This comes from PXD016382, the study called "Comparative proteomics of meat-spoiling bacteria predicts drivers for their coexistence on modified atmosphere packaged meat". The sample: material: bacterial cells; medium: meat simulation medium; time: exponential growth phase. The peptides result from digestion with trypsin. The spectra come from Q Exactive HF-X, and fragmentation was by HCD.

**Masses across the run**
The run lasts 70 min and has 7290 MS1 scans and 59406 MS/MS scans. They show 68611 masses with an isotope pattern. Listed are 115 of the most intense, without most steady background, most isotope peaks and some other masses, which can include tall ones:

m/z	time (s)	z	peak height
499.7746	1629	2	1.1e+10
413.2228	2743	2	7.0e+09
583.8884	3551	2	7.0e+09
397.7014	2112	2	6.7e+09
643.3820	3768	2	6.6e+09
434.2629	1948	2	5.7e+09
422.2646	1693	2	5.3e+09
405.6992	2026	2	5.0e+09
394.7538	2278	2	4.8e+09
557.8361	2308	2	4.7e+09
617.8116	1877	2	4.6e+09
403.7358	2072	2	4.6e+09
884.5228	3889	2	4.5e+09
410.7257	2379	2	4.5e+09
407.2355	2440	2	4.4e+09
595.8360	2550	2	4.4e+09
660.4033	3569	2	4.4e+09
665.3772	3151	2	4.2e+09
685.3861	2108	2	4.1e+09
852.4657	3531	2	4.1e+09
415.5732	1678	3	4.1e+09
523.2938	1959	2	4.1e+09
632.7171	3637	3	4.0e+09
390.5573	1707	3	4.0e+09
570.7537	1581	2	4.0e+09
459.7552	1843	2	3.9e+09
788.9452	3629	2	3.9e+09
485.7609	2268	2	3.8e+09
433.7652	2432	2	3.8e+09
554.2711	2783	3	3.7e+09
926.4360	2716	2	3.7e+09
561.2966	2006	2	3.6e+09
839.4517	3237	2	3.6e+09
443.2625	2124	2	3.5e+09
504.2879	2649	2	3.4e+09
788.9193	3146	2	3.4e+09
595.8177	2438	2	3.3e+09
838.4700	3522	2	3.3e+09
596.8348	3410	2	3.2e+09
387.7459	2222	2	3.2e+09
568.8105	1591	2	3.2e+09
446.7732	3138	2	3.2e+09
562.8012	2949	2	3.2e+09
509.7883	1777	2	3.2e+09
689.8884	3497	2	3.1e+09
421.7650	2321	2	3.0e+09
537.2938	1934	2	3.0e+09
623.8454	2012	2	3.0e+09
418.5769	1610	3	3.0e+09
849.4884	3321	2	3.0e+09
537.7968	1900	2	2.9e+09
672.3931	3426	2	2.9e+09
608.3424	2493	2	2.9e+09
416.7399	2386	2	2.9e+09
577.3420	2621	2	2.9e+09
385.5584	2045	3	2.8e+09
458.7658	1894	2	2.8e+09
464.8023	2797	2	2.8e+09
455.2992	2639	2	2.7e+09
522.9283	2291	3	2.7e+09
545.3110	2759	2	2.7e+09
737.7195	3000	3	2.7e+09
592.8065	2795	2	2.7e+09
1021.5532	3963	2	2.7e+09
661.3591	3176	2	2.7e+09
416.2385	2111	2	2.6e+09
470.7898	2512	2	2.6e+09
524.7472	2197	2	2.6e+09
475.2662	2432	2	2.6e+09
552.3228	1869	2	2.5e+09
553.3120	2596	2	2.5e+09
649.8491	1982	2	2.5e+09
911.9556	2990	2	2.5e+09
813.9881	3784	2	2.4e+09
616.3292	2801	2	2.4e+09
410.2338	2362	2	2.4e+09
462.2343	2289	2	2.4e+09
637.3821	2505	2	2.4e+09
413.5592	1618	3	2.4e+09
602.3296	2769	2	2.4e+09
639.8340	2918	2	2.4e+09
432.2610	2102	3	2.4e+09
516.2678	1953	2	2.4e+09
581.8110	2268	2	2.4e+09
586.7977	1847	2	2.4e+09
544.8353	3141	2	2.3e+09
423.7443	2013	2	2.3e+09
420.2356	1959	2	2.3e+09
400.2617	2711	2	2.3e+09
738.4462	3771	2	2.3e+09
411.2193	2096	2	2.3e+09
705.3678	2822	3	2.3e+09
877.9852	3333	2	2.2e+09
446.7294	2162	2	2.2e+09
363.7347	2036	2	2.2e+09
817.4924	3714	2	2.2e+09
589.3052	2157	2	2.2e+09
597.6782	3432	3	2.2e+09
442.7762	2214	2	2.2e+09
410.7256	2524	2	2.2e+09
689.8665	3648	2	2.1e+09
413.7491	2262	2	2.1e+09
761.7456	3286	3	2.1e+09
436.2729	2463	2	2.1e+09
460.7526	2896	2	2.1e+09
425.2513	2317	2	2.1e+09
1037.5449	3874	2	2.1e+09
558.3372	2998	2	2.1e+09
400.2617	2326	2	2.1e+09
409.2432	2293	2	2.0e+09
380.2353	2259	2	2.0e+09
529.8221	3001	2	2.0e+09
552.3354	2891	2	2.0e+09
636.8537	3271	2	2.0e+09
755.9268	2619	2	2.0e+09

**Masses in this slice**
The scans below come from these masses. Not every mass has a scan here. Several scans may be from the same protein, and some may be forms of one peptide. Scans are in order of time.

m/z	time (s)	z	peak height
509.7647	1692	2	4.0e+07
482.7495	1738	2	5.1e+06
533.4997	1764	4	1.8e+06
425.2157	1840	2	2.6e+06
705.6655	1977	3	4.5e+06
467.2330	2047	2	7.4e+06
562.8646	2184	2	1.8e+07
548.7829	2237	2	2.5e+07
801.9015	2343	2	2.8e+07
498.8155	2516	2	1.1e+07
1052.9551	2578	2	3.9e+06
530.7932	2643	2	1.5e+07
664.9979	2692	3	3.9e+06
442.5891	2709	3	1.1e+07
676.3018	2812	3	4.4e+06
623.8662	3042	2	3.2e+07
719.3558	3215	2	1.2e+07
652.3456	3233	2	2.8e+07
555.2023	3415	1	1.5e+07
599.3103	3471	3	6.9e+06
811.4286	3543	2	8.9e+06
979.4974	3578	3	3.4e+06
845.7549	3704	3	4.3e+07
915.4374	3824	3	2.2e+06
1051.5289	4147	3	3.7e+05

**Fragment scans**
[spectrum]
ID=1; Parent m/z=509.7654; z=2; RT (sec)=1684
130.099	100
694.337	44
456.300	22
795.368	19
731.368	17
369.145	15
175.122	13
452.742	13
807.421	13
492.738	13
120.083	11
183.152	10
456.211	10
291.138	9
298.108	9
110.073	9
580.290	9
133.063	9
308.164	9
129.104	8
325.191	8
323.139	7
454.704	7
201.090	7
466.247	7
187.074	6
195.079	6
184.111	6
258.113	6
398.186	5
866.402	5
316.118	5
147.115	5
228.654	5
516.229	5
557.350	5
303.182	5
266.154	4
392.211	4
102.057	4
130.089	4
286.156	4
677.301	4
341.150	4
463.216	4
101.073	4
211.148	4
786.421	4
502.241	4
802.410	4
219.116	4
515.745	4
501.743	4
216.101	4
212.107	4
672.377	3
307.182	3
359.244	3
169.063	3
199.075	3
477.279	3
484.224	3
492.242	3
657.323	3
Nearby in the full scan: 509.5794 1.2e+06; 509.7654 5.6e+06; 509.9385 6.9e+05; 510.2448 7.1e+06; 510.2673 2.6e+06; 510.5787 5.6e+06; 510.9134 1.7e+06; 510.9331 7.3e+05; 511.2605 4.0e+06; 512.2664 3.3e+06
Peptide candidates:
  NPINNYQR | 99%
Peak annotations: {"imm Q": 101.07, "y1": 175.12, "a2": 184.11, "b2-NH3": 195.08, "b2": 212.11, "y2-NH3": 286.16, "y2": 303.18, "b3-H2O": 307.18, "b3-NH3": 308.16, "b3": 325.19, "y7++": 452.74, "y3": 466.25, "y4": 580.29, "y5": 694.34, "y6": 807.42}

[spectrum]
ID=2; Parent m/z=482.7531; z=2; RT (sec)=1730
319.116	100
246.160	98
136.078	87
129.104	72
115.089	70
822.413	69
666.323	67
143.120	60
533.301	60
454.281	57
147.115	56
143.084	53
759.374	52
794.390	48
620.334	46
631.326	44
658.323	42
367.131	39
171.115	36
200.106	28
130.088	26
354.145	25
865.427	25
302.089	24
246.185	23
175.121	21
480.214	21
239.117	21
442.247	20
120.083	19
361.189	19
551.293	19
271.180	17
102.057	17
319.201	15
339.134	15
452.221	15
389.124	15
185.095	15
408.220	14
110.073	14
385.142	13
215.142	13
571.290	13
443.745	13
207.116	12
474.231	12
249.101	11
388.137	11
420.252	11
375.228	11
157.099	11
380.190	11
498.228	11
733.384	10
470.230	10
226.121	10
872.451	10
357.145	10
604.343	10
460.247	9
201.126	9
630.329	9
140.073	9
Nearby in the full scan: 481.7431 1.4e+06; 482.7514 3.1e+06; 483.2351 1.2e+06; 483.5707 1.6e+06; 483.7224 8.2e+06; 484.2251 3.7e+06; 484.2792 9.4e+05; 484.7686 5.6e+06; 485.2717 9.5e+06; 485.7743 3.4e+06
Peptide candidates:
  VAYGNVN(deam)AR | 95%
Peak annotations: {"imm Y": 136.08, "a2": 143.12, "b2": 171.12, "y1": 175.12, "y2": 246.16, "y3": 361.19, "y4-H2O": 442.25, "y6": 631.33, "y7": 794.39, "y8": 865.43}
Further peaks fit a co-eluting peptide: AAGVDMTTAK, charge 2, m/z 482.74; its peaks: b2 143.08, y1 147.12, b3 200.11, y3 319.20, y4 420.25, y5 551.29, y6 666.32, y8 822.41

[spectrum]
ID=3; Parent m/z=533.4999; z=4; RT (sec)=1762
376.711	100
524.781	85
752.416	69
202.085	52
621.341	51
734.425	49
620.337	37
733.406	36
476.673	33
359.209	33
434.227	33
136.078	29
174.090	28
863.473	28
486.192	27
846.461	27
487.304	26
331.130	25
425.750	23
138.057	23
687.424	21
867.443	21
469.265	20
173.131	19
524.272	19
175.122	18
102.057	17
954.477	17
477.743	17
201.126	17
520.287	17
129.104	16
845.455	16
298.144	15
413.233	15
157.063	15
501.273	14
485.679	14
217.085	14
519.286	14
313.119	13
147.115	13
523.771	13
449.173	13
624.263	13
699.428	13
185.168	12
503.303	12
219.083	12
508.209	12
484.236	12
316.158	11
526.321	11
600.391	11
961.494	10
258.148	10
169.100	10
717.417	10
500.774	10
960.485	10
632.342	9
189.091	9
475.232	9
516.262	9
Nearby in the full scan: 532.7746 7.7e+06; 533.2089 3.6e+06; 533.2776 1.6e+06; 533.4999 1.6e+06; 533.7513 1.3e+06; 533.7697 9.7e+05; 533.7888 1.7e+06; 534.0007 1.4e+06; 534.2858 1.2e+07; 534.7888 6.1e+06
Peptide candidates:
  VLGHQSYVANDC(cam)VM(ox)HNDR | 60%
  something else | 40%
Peak annotations: {"imm Y": 136.08, "y1": 175.12, "a2": 185.17, "b8-NH3++": 434.23, "b8-NH3": 867.44}

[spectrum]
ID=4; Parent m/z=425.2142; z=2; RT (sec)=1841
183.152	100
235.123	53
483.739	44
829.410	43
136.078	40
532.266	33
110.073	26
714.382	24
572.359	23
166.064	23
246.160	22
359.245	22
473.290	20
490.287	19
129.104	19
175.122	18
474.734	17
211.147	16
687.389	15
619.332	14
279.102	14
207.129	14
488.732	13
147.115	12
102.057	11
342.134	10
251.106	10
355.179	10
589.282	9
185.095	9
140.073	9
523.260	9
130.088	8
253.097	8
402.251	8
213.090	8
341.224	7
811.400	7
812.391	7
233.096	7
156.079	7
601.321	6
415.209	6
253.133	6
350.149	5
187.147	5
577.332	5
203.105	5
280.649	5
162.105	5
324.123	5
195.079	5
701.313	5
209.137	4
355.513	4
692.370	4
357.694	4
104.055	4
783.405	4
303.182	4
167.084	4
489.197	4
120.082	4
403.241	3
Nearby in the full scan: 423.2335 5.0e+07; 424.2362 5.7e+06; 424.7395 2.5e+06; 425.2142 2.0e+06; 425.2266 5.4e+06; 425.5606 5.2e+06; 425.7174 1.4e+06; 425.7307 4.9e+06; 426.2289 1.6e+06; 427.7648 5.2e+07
Peptide candidates:
  ETEMLAR | 90%
Peak annotations: {"a1": 102.06, "imm M": 104.06, "y1": 175.12, "a2": 203.11, "b2-H2O": 213.09, "y2": 246.16, "b3-H2O": 342.13, "y3": 359.25, "y4": 490.29, "y5-H2O": 601.32, "y5": 619.33}

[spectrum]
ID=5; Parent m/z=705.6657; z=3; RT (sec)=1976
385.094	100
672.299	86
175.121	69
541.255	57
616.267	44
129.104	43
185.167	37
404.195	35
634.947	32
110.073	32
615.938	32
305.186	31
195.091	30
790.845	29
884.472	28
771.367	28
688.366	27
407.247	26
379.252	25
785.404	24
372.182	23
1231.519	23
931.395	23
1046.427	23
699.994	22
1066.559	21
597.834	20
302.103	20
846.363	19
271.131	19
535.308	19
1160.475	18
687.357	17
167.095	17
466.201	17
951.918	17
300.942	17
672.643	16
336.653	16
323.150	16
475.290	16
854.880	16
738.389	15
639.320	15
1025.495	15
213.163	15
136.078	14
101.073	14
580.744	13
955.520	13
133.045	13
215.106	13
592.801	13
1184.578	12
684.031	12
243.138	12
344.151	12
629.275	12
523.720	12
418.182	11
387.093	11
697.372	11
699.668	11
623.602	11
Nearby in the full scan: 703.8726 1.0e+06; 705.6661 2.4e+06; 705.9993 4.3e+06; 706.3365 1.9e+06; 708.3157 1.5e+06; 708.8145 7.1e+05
Peptide candidates:
  VLGHQSYVANDC(cam)VMHNDR | 99%
Peak annotations: {"imm Q": 101.07, "imm H": 110.07, "imm C(cam)": 133.05, "imm Y": 136.08, "GH-CO internal": 167.10, "y1": 175.12, "a2": 185.17, "GH internal": 195.09, "b2": 213.16, "y4++": 271.13, "GHQ internal": 323.15, "y5++": 336.65, "a4": 379.25, "y3": 404.20, "b4": 407.25, "y7++": 466.20, "y8++": 523.72, "b5": 535.31, "y4": 541.26, "y9++": 580.74, "b11++": 592.80, "y15+++": 615.94, "y10++": 616.27, "y16+++": 634.95, "y5": 672.30, "y17+++": 672.64, "p-H2O+++": 699.67, "p-NH3+++": 699.99, "y6": 771.37, "b7": 785.40, "y13++": 790.85, "y14-NH3++": 846.36, "y14++": 854.88, "b8": 884.47, "y7": 931.40, "y16++": 951.92, "b9": 955.52, "y8": 1046.43, "y9": 1160.48, "b11": 1184.58, "y10": 1231.52}

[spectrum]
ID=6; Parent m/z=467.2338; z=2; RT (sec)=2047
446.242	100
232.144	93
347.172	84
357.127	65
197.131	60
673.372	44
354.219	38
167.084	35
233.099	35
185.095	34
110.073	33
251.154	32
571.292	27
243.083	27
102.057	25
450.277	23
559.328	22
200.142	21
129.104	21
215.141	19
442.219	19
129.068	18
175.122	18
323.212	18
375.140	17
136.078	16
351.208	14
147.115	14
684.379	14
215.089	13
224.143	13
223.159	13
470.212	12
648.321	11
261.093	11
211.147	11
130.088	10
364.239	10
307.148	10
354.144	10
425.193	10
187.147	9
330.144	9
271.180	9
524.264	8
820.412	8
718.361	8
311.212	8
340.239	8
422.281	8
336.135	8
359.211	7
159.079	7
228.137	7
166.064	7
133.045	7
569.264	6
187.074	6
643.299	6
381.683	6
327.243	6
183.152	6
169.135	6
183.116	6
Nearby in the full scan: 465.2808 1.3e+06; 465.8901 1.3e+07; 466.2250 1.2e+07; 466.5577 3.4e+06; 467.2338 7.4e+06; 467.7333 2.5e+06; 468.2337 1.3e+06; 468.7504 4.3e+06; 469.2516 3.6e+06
Peptide candidates:
  EMNIVN(deam)GR | 99%
Peak annotations: {"a1": 102.06, "y1": 175.12, "NI-CO internal": 200.14, "NI internal": 228.14, "y2": 232.14, "a2": 233.10, "b2-H2O": 243.08, "b2": 261.09, "y3-NH3": 330.14, "y3": 347.17, "b3-H2O": 357.13, "b3": 375.14, "y4": 446.24, "b4-H2O": 470.21, "y5": 559.33, "y6": 673.37}

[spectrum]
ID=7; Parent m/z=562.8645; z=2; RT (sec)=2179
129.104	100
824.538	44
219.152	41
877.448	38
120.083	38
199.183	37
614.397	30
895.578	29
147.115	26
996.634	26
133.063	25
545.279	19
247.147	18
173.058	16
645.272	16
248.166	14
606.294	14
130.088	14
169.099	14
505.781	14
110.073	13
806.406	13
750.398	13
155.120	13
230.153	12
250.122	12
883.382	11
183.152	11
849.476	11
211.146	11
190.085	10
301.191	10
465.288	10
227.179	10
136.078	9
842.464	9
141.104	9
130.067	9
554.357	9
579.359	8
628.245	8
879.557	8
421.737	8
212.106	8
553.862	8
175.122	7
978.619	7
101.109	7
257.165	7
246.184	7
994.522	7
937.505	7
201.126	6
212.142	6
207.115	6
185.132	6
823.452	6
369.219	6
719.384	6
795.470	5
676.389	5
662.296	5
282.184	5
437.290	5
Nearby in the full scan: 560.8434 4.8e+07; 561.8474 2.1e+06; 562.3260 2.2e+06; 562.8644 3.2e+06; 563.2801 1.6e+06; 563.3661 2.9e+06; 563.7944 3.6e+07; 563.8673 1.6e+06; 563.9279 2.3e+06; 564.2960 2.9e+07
Peptide candidates:
  KTAPLPTVAVK | 99%
Peak annotations: {"a1": 101.11, "y1-H2O": 129.10, "y1-NH3": 130.09, "y1": 147.12, "b2-H2O": 212.14, "b2": 230.15, "y2": 246.18, "b3": 301.19, "p-H2O++": 553.86, "p-NH3++": 554.36, "y6": 614.40, "y8": 824.54, "y9": 895.58, "b10": 978.62, "y10": 996.63}

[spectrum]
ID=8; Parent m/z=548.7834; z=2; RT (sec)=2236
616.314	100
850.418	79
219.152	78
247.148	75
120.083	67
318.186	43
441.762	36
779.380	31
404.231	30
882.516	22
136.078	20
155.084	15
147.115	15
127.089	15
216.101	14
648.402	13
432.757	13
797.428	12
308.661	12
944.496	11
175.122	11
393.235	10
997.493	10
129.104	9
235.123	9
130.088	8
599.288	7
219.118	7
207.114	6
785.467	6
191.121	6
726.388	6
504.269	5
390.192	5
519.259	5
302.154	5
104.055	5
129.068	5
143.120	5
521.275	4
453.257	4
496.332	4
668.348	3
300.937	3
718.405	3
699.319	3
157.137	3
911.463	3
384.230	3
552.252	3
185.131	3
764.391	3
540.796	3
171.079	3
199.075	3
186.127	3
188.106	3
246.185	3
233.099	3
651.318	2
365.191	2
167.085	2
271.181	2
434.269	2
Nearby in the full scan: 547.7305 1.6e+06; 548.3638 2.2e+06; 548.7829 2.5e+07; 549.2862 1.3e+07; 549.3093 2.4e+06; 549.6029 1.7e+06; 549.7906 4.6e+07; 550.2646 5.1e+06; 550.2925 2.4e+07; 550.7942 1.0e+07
Peptide candidates:
  VFAYPDTQR | 99%
Peak annotations: {"imm F": 120.08, "imm Y": 136.08, "y1": 175.12, "FA-CO internal": 191.12, "FA internal": 219.12, "a2": 219.15, "b2": 247.15, "y5++": 308.66, "b3": 318.19, "y6++": 390.19, "y3": 404.23, "y4": 519.26, "y5-NH3": 599.29, "y5": 616.31, "y6": 779.38, "y7": 850.42, "y8": 997.49}

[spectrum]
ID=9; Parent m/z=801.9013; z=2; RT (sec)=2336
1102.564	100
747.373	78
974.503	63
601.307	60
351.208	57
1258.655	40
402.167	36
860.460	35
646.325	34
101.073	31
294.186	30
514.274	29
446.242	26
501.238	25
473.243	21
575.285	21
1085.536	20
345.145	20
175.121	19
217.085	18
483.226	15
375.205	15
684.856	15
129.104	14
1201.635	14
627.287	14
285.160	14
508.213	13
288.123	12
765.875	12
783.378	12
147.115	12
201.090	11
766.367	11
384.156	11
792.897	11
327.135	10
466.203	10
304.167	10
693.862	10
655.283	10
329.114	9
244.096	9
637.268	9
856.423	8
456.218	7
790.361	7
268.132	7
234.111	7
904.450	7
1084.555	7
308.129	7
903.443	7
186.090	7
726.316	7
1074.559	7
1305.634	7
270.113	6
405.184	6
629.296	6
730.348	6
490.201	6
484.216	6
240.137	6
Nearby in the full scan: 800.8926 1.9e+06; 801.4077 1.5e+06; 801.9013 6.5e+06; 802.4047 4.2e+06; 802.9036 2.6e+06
Peptide candidates:
  TDQGVQNLTAEAAER | 99%
Peak annotations: {"imm Q": 101.07, "y1": 175.12, "QG internal": 186.09, "AE internal": 201.09, "b2": 217.09, "DQ internal": 244.10, "QGV internal": 285.16, "y2": 304.17, "b3-H2O": 327.14, "b3": 345.15, "y3": 375.21, "b4-H2O": 384.16, "b4": 402.17, "y4": 446.24, "a5": 473.24, "b5-H2O": 483.23, "b5-NH3": 484.22, "b5": 501.24, "y5": 575.29, "a6": 601.31, "b6": 629.30, "y6": 646.33, "y13-H2O++": 684.86, "y13++": 693.86, "b7-NH3": 726.32, "y7-NH3": 730.35, "y7": 747.37, "p-H2O++": 792.90, "b8": 856.42, "y8": 860.46, "y9": 974.50, "y10-H2O": 1084.56, "y10-NH3": 1085.54, "y10": 1102.56, "y11": 1201.64, "y12": 1258.66}

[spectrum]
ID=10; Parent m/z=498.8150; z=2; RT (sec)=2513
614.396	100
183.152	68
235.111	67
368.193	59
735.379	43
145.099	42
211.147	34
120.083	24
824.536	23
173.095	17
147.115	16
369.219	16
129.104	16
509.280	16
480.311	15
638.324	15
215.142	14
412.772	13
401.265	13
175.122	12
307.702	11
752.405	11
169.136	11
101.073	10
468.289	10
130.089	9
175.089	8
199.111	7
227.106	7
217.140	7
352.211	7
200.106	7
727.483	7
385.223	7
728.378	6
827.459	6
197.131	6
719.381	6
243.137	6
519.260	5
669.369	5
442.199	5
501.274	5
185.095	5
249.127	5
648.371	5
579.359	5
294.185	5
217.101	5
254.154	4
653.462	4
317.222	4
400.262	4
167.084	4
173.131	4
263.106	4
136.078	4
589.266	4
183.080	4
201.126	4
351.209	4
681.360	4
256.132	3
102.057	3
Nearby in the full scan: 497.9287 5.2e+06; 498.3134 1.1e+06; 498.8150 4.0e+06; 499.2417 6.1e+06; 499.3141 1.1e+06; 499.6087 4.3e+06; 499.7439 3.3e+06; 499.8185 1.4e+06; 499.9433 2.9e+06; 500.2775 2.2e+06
Relative to scan 7, this peptide measures about 128.10 Da lighter. Shared peaks include scan 7's y1, y6 and y8. Shifted by that mass: scan 7's b3 to 173.10 (b2 here).
Peptide candidates:
  TAPLPTVAVK | 99%
Peak annotations: {"y1-H2O": 129.10, "y1-NH3": 130.09, "a2": 145.10, "y1": 147.12, "b2": 173.10, "y6++": 307.70, "y3": 317.22, "PTVA internal": 369.22, "y8++": 412.77, "PTVAV internal": 468.29, "PLPTVA internal": 579.36, "y6": 614.40, "y7": 727.48, "y8": 824.54}

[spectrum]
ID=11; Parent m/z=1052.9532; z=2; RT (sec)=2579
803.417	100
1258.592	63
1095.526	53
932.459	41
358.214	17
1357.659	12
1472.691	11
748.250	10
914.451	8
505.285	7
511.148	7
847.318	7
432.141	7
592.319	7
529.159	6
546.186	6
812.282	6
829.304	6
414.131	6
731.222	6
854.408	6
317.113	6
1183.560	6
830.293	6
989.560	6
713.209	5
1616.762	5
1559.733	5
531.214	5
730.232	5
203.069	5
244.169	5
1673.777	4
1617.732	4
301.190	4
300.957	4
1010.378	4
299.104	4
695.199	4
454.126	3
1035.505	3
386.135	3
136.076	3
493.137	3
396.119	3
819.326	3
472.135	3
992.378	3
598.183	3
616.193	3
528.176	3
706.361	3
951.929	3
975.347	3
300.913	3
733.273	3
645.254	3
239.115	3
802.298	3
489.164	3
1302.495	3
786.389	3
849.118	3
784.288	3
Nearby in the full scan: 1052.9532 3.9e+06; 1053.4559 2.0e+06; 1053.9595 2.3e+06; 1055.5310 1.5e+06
Peptide candidates:
  SDNN(deam)GGSDVYYEPNSFGGPK | 99%
Peak annotations: {"imm Y": 136.08, "b2": 203.07, "y2": 244.17, "b3-H2O": 299.10, "y3": 301.19, "b3": 317.11, "y4": 358.21, "b4-H2O": 414.13, "b4": 432.14, "b5-NH3": 472.14, "b5": 489.16, "y5": 505.29, "b6-H2O": 528.18, "b6-NH3": 529.16, "b6": 546.19, "y6": 592.32, "b7-NH3": 616.19, "y7": 706.36, "b8-H2O": 730.23, "b8-NH3": 731.22, "b8": 748.25, "y8-NH3": 786.39, "y8": 803.42, "a9": 819.33, "b9-H2O": 829.30, "b9-NH3": 830.29, "b9": 847.32, "y9-H2O": 914.45, "y9": 932.46, "y18++": 951.93, "b10-H2O": 992.38, "b10": 1010.38, "y10": 1095.53, "y11": 1258.59, "b12": 1302.50, "y12": 1357.66, "y13": 1472.69, "y14": 1559.73, "y16": 1673.78}

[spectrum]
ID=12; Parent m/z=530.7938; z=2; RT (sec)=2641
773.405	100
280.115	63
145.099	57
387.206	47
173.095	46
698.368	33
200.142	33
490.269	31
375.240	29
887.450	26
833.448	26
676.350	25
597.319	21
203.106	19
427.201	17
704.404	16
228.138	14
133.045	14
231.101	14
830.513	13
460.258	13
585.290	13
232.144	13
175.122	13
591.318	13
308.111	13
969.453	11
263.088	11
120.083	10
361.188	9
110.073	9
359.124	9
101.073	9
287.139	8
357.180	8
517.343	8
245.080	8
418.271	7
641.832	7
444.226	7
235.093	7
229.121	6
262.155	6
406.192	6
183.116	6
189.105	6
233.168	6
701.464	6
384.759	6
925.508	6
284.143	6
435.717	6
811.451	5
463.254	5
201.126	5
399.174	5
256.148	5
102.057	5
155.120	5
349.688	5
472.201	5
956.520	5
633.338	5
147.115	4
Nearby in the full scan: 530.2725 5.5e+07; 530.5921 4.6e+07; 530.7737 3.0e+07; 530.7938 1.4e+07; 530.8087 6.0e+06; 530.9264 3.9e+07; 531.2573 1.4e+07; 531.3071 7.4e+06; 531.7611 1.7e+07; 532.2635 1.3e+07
Peptide candidates:
  NLEITDSIR | 99%
Peak annotations: {"imm E": 102.06, "y1": 175.12, "a2": 200.14, "b2": 228.14, "b3": 357.18, "y3": 375.24, "y4": 490.27, "y5": 591.32, "y6": 704.40, "y7": 833.45}
Further peaks fit a co-eluting peptide: C(cam)FIDENITHVEGR, charge 3, m/z 530.59; its peaks: y2 232.14, b2 308.11, y3 361.19, y4 460.26, y5 597.32, y6 698.37, y7 811.45

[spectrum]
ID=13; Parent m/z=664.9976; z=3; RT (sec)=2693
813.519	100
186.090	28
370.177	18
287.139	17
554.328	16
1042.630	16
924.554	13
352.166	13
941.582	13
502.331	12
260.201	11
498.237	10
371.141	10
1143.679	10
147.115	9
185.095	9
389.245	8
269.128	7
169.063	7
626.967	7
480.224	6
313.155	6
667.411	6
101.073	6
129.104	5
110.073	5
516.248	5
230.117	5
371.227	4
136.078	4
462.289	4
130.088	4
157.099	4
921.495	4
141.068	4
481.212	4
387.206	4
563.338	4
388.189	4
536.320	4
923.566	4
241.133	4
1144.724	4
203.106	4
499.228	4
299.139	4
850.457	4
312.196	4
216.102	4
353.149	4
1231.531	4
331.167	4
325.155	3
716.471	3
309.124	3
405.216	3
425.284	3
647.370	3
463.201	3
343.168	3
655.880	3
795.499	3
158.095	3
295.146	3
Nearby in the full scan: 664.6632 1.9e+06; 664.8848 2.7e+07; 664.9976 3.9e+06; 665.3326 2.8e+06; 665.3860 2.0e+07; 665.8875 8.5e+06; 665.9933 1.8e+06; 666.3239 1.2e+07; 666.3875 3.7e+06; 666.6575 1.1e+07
Peptide candidates:
  IPM(ox)C(cam)GVPYHAVQGYIDR via the M+1 peak | 45%
  something else | 55%
Peak annotations: {"imm H": 110.07, "imm Y": 136.08, "y1-NH3": 158.10, "y7": 850.46, "y8": 921.50}

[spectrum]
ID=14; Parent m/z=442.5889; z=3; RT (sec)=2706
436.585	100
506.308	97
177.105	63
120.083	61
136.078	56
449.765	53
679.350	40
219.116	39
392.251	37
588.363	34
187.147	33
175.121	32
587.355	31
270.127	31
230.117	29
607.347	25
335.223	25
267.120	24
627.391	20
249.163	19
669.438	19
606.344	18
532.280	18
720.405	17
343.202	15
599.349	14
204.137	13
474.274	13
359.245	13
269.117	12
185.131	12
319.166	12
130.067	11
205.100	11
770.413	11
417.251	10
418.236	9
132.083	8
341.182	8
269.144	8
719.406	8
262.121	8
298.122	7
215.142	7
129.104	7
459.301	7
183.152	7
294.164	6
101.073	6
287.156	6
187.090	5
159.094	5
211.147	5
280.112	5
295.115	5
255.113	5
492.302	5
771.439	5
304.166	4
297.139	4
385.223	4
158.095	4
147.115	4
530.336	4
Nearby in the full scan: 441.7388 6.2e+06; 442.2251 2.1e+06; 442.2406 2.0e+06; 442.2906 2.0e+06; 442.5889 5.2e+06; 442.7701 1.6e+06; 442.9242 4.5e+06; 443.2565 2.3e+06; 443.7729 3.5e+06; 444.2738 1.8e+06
Peptide candidates:
  QWLDRPLIER | 99%
Peak annotations: {"a1": 101.07, "y1-NH3": 158.10, "imm W": 159.09, "y1": 175.12, "a2": 287.16, "b2-H2O": 297.14, "b2-NH3": 298.12, "y2": 304.17, "b5-H2O++": 341.18, "LDR internal": 385.22, "y6++": 392.25, "y3": 417.25, "p-H2O+++": 436.59, "y7++": 449.77, "y8++": 506.31, "y4": 530.34, "y9++": 599.35, "y5": 627.39}

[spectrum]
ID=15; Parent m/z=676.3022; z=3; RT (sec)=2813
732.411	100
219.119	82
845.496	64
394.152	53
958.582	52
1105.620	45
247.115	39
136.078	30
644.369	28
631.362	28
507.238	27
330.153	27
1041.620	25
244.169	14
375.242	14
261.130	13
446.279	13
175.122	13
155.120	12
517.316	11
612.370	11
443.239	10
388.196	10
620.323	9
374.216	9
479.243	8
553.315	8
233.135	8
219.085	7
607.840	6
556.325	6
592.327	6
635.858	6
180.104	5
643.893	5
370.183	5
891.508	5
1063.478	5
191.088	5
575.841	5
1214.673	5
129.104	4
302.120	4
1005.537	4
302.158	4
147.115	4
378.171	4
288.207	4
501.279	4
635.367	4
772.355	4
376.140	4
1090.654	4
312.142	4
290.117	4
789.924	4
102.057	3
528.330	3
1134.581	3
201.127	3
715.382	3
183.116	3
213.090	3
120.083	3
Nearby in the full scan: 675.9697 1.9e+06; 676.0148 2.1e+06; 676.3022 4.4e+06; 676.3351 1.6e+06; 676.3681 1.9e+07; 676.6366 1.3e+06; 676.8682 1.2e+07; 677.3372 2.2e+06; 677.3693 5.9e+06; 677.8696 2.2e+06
Peptide candidates:
  N(deam)GYNADLDVYQDAMHNGK via the M+1 peak | 20%
  NGYN(deam)ADLDVYQDAMHNGK via the M+1 peak | 5%
  something else | 75%
Peak annotations under the best match: {"imm Y": 136.08, "y1": 147.12, "y7": 772.36, "y9": 1063.48}

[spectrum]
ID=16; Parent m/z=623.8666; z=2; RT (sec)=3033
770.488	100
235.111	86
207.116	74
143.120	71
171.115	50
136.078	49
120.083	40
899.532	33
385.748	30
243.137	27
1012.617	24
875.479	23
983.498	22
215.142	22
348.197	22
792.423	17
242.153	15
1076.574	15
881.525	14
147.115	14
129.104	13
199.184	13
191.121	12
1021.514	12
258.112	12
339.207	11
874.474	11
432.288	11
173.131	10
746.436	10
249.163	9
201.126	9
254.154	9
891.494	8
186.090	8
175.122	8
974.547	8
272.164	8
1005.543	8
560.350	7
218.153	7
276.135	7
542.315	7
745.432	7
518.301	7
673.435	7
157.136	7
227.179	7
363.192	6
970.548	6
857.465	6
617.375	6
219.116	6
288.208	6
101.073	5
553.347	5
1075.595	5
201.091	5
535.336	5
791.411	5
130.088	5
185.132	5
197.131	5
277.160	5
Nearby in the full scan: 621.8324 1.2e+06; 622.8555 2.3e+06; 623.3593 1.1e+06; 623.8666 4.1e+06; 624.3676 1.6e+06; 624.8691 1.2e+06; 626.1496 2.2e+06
Peptide candidates:
  AYIEPLQTLAK | 99%
Peak annotations: {"imm Q": 101.07, "y1-H2O": 129.10, "y1-NH3": 130.09, "imm Y": 136.08, "y1": 147.12, "LA-CO internal": 157.14, "LA internal": 185.13, "TL-H2O internal": 197.13, "y2-NH3": 201.13, "a2": 207.12, "TL internal": 215.14, "y2": 218.15, "b2": 235.11, "LQ internal": 242.15, "IE internal": 243.14, "YI-CO internal": 249.16, "y5-NH3++": 272.16, "YI internal": 277.16, "PLQ internal": 339.21, "b3": 348.20, "y7++": 385.75, "y4": 432.29, "y5": 560.35, "y6": 673.44, "y7": 770.49, "y8-H2O": 881.53, "y8": 899.53, "y9": 1012.62}
Further peaks fit a co-eluting peptide: GLTVEQVTELR, charge 2, m/z 622.86; its peaks: b2 171.12, y1 175.12, y2 288.21, y4 518.30, y5 617.38, y6 745.43, y7 874.47

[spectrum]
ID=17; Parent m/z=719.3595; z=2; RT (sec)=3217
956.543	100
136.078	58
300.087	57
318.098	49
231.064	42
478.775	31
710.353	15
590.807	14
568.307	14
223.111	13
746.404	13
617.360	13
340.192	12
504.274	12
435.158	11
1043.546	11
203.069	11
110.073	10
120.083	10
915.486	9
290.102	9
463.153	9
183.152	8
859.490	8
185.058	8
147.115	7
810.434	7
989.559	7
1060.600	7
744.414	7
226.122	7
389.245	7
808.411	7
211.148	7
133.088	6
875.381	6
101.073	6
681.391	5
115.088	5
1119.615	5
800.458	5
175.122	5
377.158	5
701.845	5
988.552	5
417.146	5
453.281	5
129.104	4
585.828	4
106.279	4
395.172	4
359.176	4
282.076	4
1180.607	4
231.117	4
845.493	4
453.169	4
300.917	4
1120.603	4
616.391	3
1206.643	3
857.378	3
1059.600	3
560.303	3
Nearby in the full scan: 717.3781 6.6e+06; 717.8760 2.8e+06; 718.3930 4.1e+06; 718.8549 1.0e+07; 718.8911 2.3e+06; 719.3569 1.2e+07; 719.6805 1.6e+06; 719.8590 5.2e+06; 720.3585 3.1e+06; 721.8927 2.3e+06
Peptide candidates:
  DDSYPLEIDLEK via the M+1 peak | 90%
Peak annotations: {"y1-H2O": 129.10, "imm Y": 136.08, "y1": 147.12, "PL-CO internal": 183.15, "a2": 203.07, "PL internal": 211.15, "b2": 231.06, "a3": 290.10, "b3-H2O": 300.09, "b3": 318.10, "PLE internal": 340.19, "y3": 389.25, "b4-H2O": 463.15, "y8++": 478.78, "y4": 504.27, "y9++": 560.30, "PLEID internal": 568.31, "y5": 617.36, "PLEIDL internal": 681.39, "y6": 746.40, "y7": 859.49, "y8": 956.54, "y9": 1119.62, "y10": 1206.64}

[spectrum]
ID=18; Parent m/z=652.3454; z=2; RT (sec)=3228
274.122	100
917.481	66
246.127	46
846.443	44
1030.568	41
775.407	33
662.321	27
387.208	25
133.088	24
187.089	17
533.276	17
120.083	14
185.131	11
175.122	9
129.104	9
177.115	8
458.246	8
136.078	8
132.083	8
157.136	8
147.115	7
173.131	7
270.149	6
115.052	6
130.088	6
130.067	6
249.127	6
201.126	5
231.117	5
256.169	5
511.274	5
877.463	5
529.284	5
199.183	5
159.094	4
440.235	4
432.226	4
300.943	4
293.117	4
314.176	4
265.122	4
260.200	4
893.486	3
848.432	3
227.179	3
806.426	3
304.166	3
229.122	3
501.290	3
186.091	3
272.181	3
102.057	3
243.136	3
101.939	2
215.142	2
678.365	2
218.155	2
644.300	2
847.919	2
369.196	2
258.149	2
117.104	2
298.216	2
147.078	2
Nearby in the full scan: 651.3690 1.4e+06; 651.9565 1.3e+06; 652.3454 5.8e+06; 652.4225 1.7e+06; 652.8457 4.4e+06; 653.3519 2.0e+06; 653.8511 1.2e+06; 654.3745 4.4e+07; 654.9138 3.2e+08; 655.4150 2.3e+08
Peptide candidates:
  SWLAALETQER | 99%
Peak annotations: {"imm E": 102.06, "imm W": 159.09, "y1": 175.12, "LE-CO internal": 215.14, "LE internal": 243.14, "a2": 246.13, "LAA internal": 256.17, "b2": 274.12, "y2": 304.17, "b3-H2O": 369.20, "b3": 387.21, "y3": 432.23, "b4-H2O": 440.24, "b4": 458.25, "a5": 501.29, "b5-H2O": 511.27, "b5": 529.28, "y4": 533.28, "y5": 662.32, "y6": 775.41, "y7": 846.44, "y8": 917.48, "y9": 1030.57}
Further peaks fit a co-eluting peptide: ALEIAQAADFVR, charge 2, m/z 652.36; its peaks: b2 185.13, b3 314.18, y6 678.37, y7 806.43, y8 877.46

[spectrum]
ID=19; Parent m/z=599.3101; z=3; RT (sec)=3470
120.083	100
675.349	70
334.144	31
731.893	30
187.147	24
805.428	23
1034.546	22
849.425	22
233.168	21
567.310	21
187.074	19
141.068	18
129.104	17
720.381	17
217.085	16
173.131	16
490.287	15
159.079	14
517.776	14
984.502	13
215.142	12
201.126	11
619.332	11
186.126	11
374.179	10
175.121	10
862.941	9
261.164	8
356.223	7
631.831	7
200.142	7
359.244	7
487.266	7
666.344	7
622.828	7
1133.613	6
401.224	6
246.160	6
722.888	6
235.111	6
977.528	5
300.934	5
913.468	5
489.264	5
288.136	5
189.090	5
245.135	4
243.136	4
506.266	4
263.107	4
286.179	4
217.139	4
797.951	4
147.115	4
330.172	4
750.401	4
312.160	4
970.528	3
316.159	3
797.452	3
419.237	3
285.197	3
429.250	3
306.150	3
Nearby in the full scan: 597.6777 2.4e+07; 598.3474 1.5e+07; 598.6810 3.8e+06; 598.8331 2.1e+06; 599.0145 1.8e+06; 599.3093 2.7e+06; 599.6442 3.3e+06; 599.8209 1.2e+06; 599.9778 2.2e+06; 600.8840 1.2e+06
Relative to scan 4, this peptide measures about 946.49 Da heavier. Recurring here: scan 4's y1, y2, y3, y4 and y5.
Peptide candidates:
  ADFLSEVGKETEMLAR | 99%
Peak annotations: {"imm F": 120.08, "a2": 159.08, "LS-CO internal": 173.13, "y1": 175.12, "GK internal": 186.13, "b2": 187.07, "SE-CO internal": 189.09, "LS internal": 201.13, "SE internal": 217.09, "ML-CO internal": 217.14, "FL-CO internal": 233.17, "DF-CO internal": 235.11, "ML internal": 245.14, "y2": 246.16, "FL internal": 261.16, "DF internal": 263.11, "VGK internal": 285.20, "a3": 306.15, "LSE-H2O internal": 312.16, "LSE internal": 330.17, "b3": 334.14, "y3": 359.24, "EML internal": 374.18, "y8++": 489.26, "y4": 490.29, "y9++": 517.78, "y10++": 567.31, "y5": 619.33, "y11-H2O++": 622.83, "y11++": 631.83, "y12-H2O++": 666.34, "y12++": 675.35, "y6": 720.38, "y13-H2O++": 722.89, "y13++": 731.89, "y14++": 805.43, "y7": 849.43, "y15++": 862.94, "y8": 977.53, "y9": 1034.55, "y10": 1133.61}

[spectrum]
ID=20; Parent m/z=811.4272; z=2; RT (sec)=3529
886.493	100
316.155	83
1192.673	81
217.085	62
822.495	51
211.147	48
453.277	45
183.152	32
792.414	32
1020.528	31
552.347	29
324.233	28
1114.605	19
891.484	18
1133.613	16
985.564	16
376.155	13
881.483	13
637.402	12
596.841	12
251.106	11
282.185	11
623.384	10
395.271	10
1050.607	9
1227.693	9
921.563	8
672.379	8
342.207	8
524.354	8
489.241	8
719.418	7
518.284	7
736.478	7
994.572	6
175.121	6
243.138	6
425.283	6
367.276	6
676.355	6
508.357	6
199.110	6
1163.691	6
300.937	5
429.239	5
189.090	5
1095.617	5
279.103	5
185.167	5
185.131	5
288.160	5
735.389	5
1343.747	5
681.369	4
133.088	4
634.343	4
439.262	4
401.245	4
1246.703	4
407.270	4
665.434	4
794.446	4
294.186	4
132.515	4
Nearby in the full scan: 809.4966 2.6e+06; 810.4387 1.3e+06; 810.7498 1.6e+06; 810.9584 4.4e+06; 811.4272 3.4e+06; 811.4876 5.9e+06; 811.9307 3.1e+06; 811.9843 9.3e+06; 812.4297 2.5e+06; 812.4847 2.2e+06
Peptide candidates:
  DYPLIEVGTMTLNR | 99%
Peak annotations: {"y1": 175.12, "a2": 251.11, "b2": 279.10, "b3": 376.16, "b4": 489.24, "y5": 634.34, "y12++": 672.38, "y6": 735.39, "y7": 792.41, "y8": 891.48, "y9": 1020.53, "y10": 1133.61, "y11": 1246.70, "y12": 1343.75}
Further peaks fit a co-eluting peptide: SEVIPTISLTEIYR, charge 2, m/z 810.96; its peaks: b2 217.09, b3 316.16, b4 429.24, y5 681.37, y6 794.45, y7 881.48, y8 994.57, y9 1095.62, y10 1192.67

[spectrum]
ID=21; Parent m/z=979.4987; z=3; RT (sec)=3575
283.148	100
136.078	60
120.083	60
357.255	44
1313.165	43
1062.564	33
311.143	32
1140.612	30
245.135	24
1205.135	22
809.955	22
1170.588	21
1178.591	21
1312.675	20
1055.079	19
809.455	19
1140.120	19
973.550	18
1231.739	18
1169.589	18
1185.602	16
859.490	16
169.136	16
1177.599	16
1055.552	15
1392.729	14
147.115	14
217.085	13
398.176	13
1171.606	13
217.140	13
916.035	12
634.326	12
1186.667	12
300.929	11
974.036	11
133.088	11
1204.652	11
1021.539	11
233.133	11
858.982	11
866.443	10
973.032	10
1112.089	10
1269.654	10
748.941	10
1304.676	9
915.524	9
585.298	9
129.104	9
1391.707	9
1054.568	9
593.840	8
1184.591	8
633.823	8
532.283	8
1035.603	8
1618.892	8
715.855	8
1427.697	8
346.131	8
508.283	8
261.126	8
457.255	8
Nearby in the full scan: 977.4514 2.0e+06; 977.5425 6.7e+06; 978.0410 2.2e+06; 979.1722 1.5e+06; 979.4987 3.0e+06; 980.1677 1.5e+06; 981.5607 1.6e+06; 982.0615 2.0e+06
Peptide candidates:
  FYSEEGN(deam)YDLVGNNTPVFFIRDPLK via the M+1 peak | 60%
  FYSEEGNYDLVGN(deam)NTPVFFIRDPLK via the M+1 peak | 10%
  FYSEEGNYDLVGNN(deam)TPVFFIRDPLK via the M+1 peak | 10%
  something else | 20%
Peak annotations under the best match: {"imm F": 120.08, "y1-H2O": 129.10, "imm Y": 136.08, "y1": 147.12, "SE internal": 217.09, "a2": 283.15, "b2": 311.14, "SEE internal": 346.13, "y3": 357.26, "b3": 398.18, "y14++": 809.46, "y14++ iso1": 809.96, "y15++": 858.98, "y15++ iso1": 859.49, "y16++": 915.52, "y17++": 973.03, "y8": 1035.60, "y18++": 1054.57, "y18++ iso1": 1055.08, "y19++": 1112.09, "y20++": 1140.61, "y21++": 1205.14, "y10": 1231.74, "y22++": 1269.65, "y23++": 1313.17}

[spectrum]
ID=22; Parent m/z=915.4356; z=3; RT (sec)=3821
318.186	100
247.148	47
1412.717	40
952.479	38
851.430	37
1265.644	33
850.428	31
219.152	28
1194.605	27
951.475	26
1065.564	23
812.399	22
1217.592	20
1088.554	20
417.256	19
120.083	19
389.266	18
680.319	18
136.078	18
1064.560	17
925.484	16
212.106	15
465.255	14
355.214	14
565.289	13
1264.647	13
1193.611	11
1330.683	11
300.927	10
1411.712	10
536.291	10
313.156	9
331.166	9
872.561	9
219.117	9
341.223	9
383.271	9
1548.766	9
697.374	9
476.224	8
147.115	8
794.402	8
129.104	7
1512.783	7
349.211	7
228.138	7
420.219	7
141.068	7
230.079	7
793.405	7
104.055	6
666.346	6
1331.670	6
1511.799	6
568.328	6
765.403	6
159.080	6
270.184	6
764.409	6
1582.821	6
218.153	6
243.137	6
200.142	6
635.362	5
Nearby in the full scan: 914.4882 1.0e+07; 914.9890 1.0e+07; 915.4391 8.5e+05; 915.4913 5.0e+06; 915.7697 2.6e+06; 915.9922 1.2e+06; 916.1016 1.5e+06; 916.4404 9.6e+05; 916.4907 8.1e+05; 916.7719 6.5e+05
Peptide candidates:
  GTATYDGM(ox)ALAQSMIEYIDENVHAK | 80%
  GTATYDGMALAQSM(ox)IEYIDENVHAK | 15%
The site of the modification is ambiguous.
Peak annotations under the best match: {"imm M": 104.06, "y1-H2O": 129.10, "imm Y": 136.08, "b2-H2O": 141.07, "y1": 147.12, "b2": 159.08, "y2-H2O": 200.14, "b3-H2O": 212.11, "y2": 218.15, "b4-H2O": 313.16, "b4": 331.17, "y3": 355.21, "b5-H2O": 476.22, "y5": 568.33, "y6": 697.37, "y7": 812.40, "y8": 925.48, "y9": 1088.55, "y10": 1217.59, "y11": 1330.68, "y13": 1548.77}

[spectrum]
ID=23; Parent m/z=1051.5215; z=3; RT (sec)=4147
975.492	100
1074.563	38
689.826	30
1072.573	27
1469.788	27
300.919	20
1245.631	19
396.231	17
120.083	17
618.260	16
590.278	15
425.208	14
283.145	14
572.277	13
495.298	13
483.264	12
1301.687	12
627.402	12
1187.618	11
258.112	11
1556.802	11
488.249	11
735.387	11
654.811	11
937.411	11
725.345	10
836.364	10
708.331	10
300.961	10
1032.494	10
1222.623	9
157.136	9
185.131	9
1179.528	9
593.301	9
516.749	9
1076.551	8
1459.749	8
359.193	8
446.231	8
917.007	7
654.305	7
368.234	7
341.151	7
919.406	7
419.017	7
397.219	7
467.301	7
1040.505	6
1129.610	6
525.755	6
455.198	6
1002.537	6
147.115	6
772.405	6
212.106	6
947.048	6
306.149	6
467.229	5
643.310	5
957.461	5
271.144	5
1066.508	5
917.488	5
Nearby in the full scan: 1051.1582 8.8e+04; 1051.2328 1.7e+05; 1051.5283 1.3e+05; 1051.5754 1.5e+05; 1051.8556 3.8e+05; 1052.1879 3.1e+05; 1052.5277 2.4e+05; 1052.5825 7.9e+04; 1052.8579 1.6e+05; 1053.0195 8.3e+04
Peptide candidates:
  NPENYFATIEQAAFSPANIVPGIDFSPDK | 90%
Peak annotations: {"imm F": 120.08, "y1": 147.12, "b2": 212.11, "EQ internal": 258.11, "QAA internal": 271.14, "PAN internal": 283.15, "AFS internal": 306.15, "b3": 341.15, "y3": 359.19, "PANI internal": 396.23, "y4": 446.23, "b4": 455.20, "y9++": 488.25, "PANIV internal": 495.30, "y5": 593.30, "b5": 618.26, "y6": 708.33, "y14++": 735.39, "b7": 836.36, "b8-H2O": 919.41, "b8": 937.41, "y9-H2O": 957.46, "y9": 975.49, "b9-H2O": 1032.49, "y10": 1074.56, "b10": 1179.53, "y12": 1301.69, "y14": 1469.79, "y15": 1556.80}

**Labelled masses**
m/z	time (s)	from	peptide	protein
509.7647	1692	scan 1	NPINNYQR	Catalase (A0A1D2LC32)
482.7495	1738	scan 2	VAYGNVN(deam)AR	mutS
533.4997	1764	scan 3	VLGHQSYVANDC(cam)VM(ox)HNDR (uncertain)	mutS, if the peptide is right
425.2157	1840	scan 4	ETEMLAR	Catalase (A0A1D2LC32)
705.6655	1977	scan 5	VLGHQSYVANDC(cam)VMHNDR	mutS
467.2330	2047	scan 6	EMNIVN(deam)GR	mutS
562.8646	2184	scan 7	KTAPLPTVAVK	mutS
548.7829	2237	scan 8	VFAYPDTQR	Catalase (A0A1D2LC32)
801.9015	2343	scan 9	TDQGVQNLTAEAAER	Catalase (A0A1D2LC32)
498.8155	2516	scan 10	TAPLPTVAVK	mutS
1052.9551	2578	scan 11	SDNN(deam)GGSDVYYEPNSFGGPK	Catalase (A0A1D2LC32)
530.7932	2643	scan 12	NLEITDSIR	mutS
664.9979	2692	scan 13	IPM(ox)C(cam)GVPYHAVQGYIDR via the M+1 peak (only a guess)	mutS, if the peptide is right
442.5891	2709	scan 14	QWLDRPLIER	mutS
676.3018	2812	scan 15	N(deam)GYNADLDVYQDAMHNGK via the M+1 peak (only a guess)	mutS, if the peptide is right
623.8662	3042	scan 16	AYIEPLQTLAK	mutS
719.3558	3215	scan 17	DDSYPLEIDLEK via the M+1 peak	Glycoside hydrolase family 1 protein (A0A291C192)
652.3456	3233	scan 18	SWLAALETQER	mutS
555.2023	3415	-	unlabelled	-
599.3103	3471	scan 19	ADFLSEVGKETEMLAR	Catalase (A0A1D2LC32)
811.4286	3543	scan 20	DYPLIEVGTMTLNR	Catalase (A0A1D2LC32)
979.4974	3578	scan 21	FYSEEGN(deam)YDLVGNNTPVFFIRDPLK via the M+1 peak (uncertain)	Catalase (A0A1D2LC32)
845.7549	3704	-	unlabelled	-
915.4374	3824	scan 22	GTATYDGM(ox)ALAQSMIEYIDENVHAK (site uncertain)	mutS
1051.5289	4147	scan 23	NPENYFATIEQAAFSPANIVPGIDFSPDK	Catalase (A0A1D2LC32)

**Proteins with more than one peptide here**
- Scans 1, 4, 8, 9, 11, 19, 20, 21 and 23: 9 peptides of Catalase (CNY62_08545, A0A1D2LC32). These scans cover residues 79-94, 118-142, 220-234, 289-331, 337-345, 362-369 and 375-394 of its 486 residues.
- Scans 2, 5, 6, 7, 10, 12, 14, 16, 18 and 22: 10 peptides of DNA mismatch repair protein MutS (mutS, A0A1D2LYB1). These scans cover residues 262-270, 296-305, 345-353, 435-445, 528-538, 568-575, 582-599, 690-714 and 803-813 of its 882 residues. Scans 3, 13 and 15 may belong here too.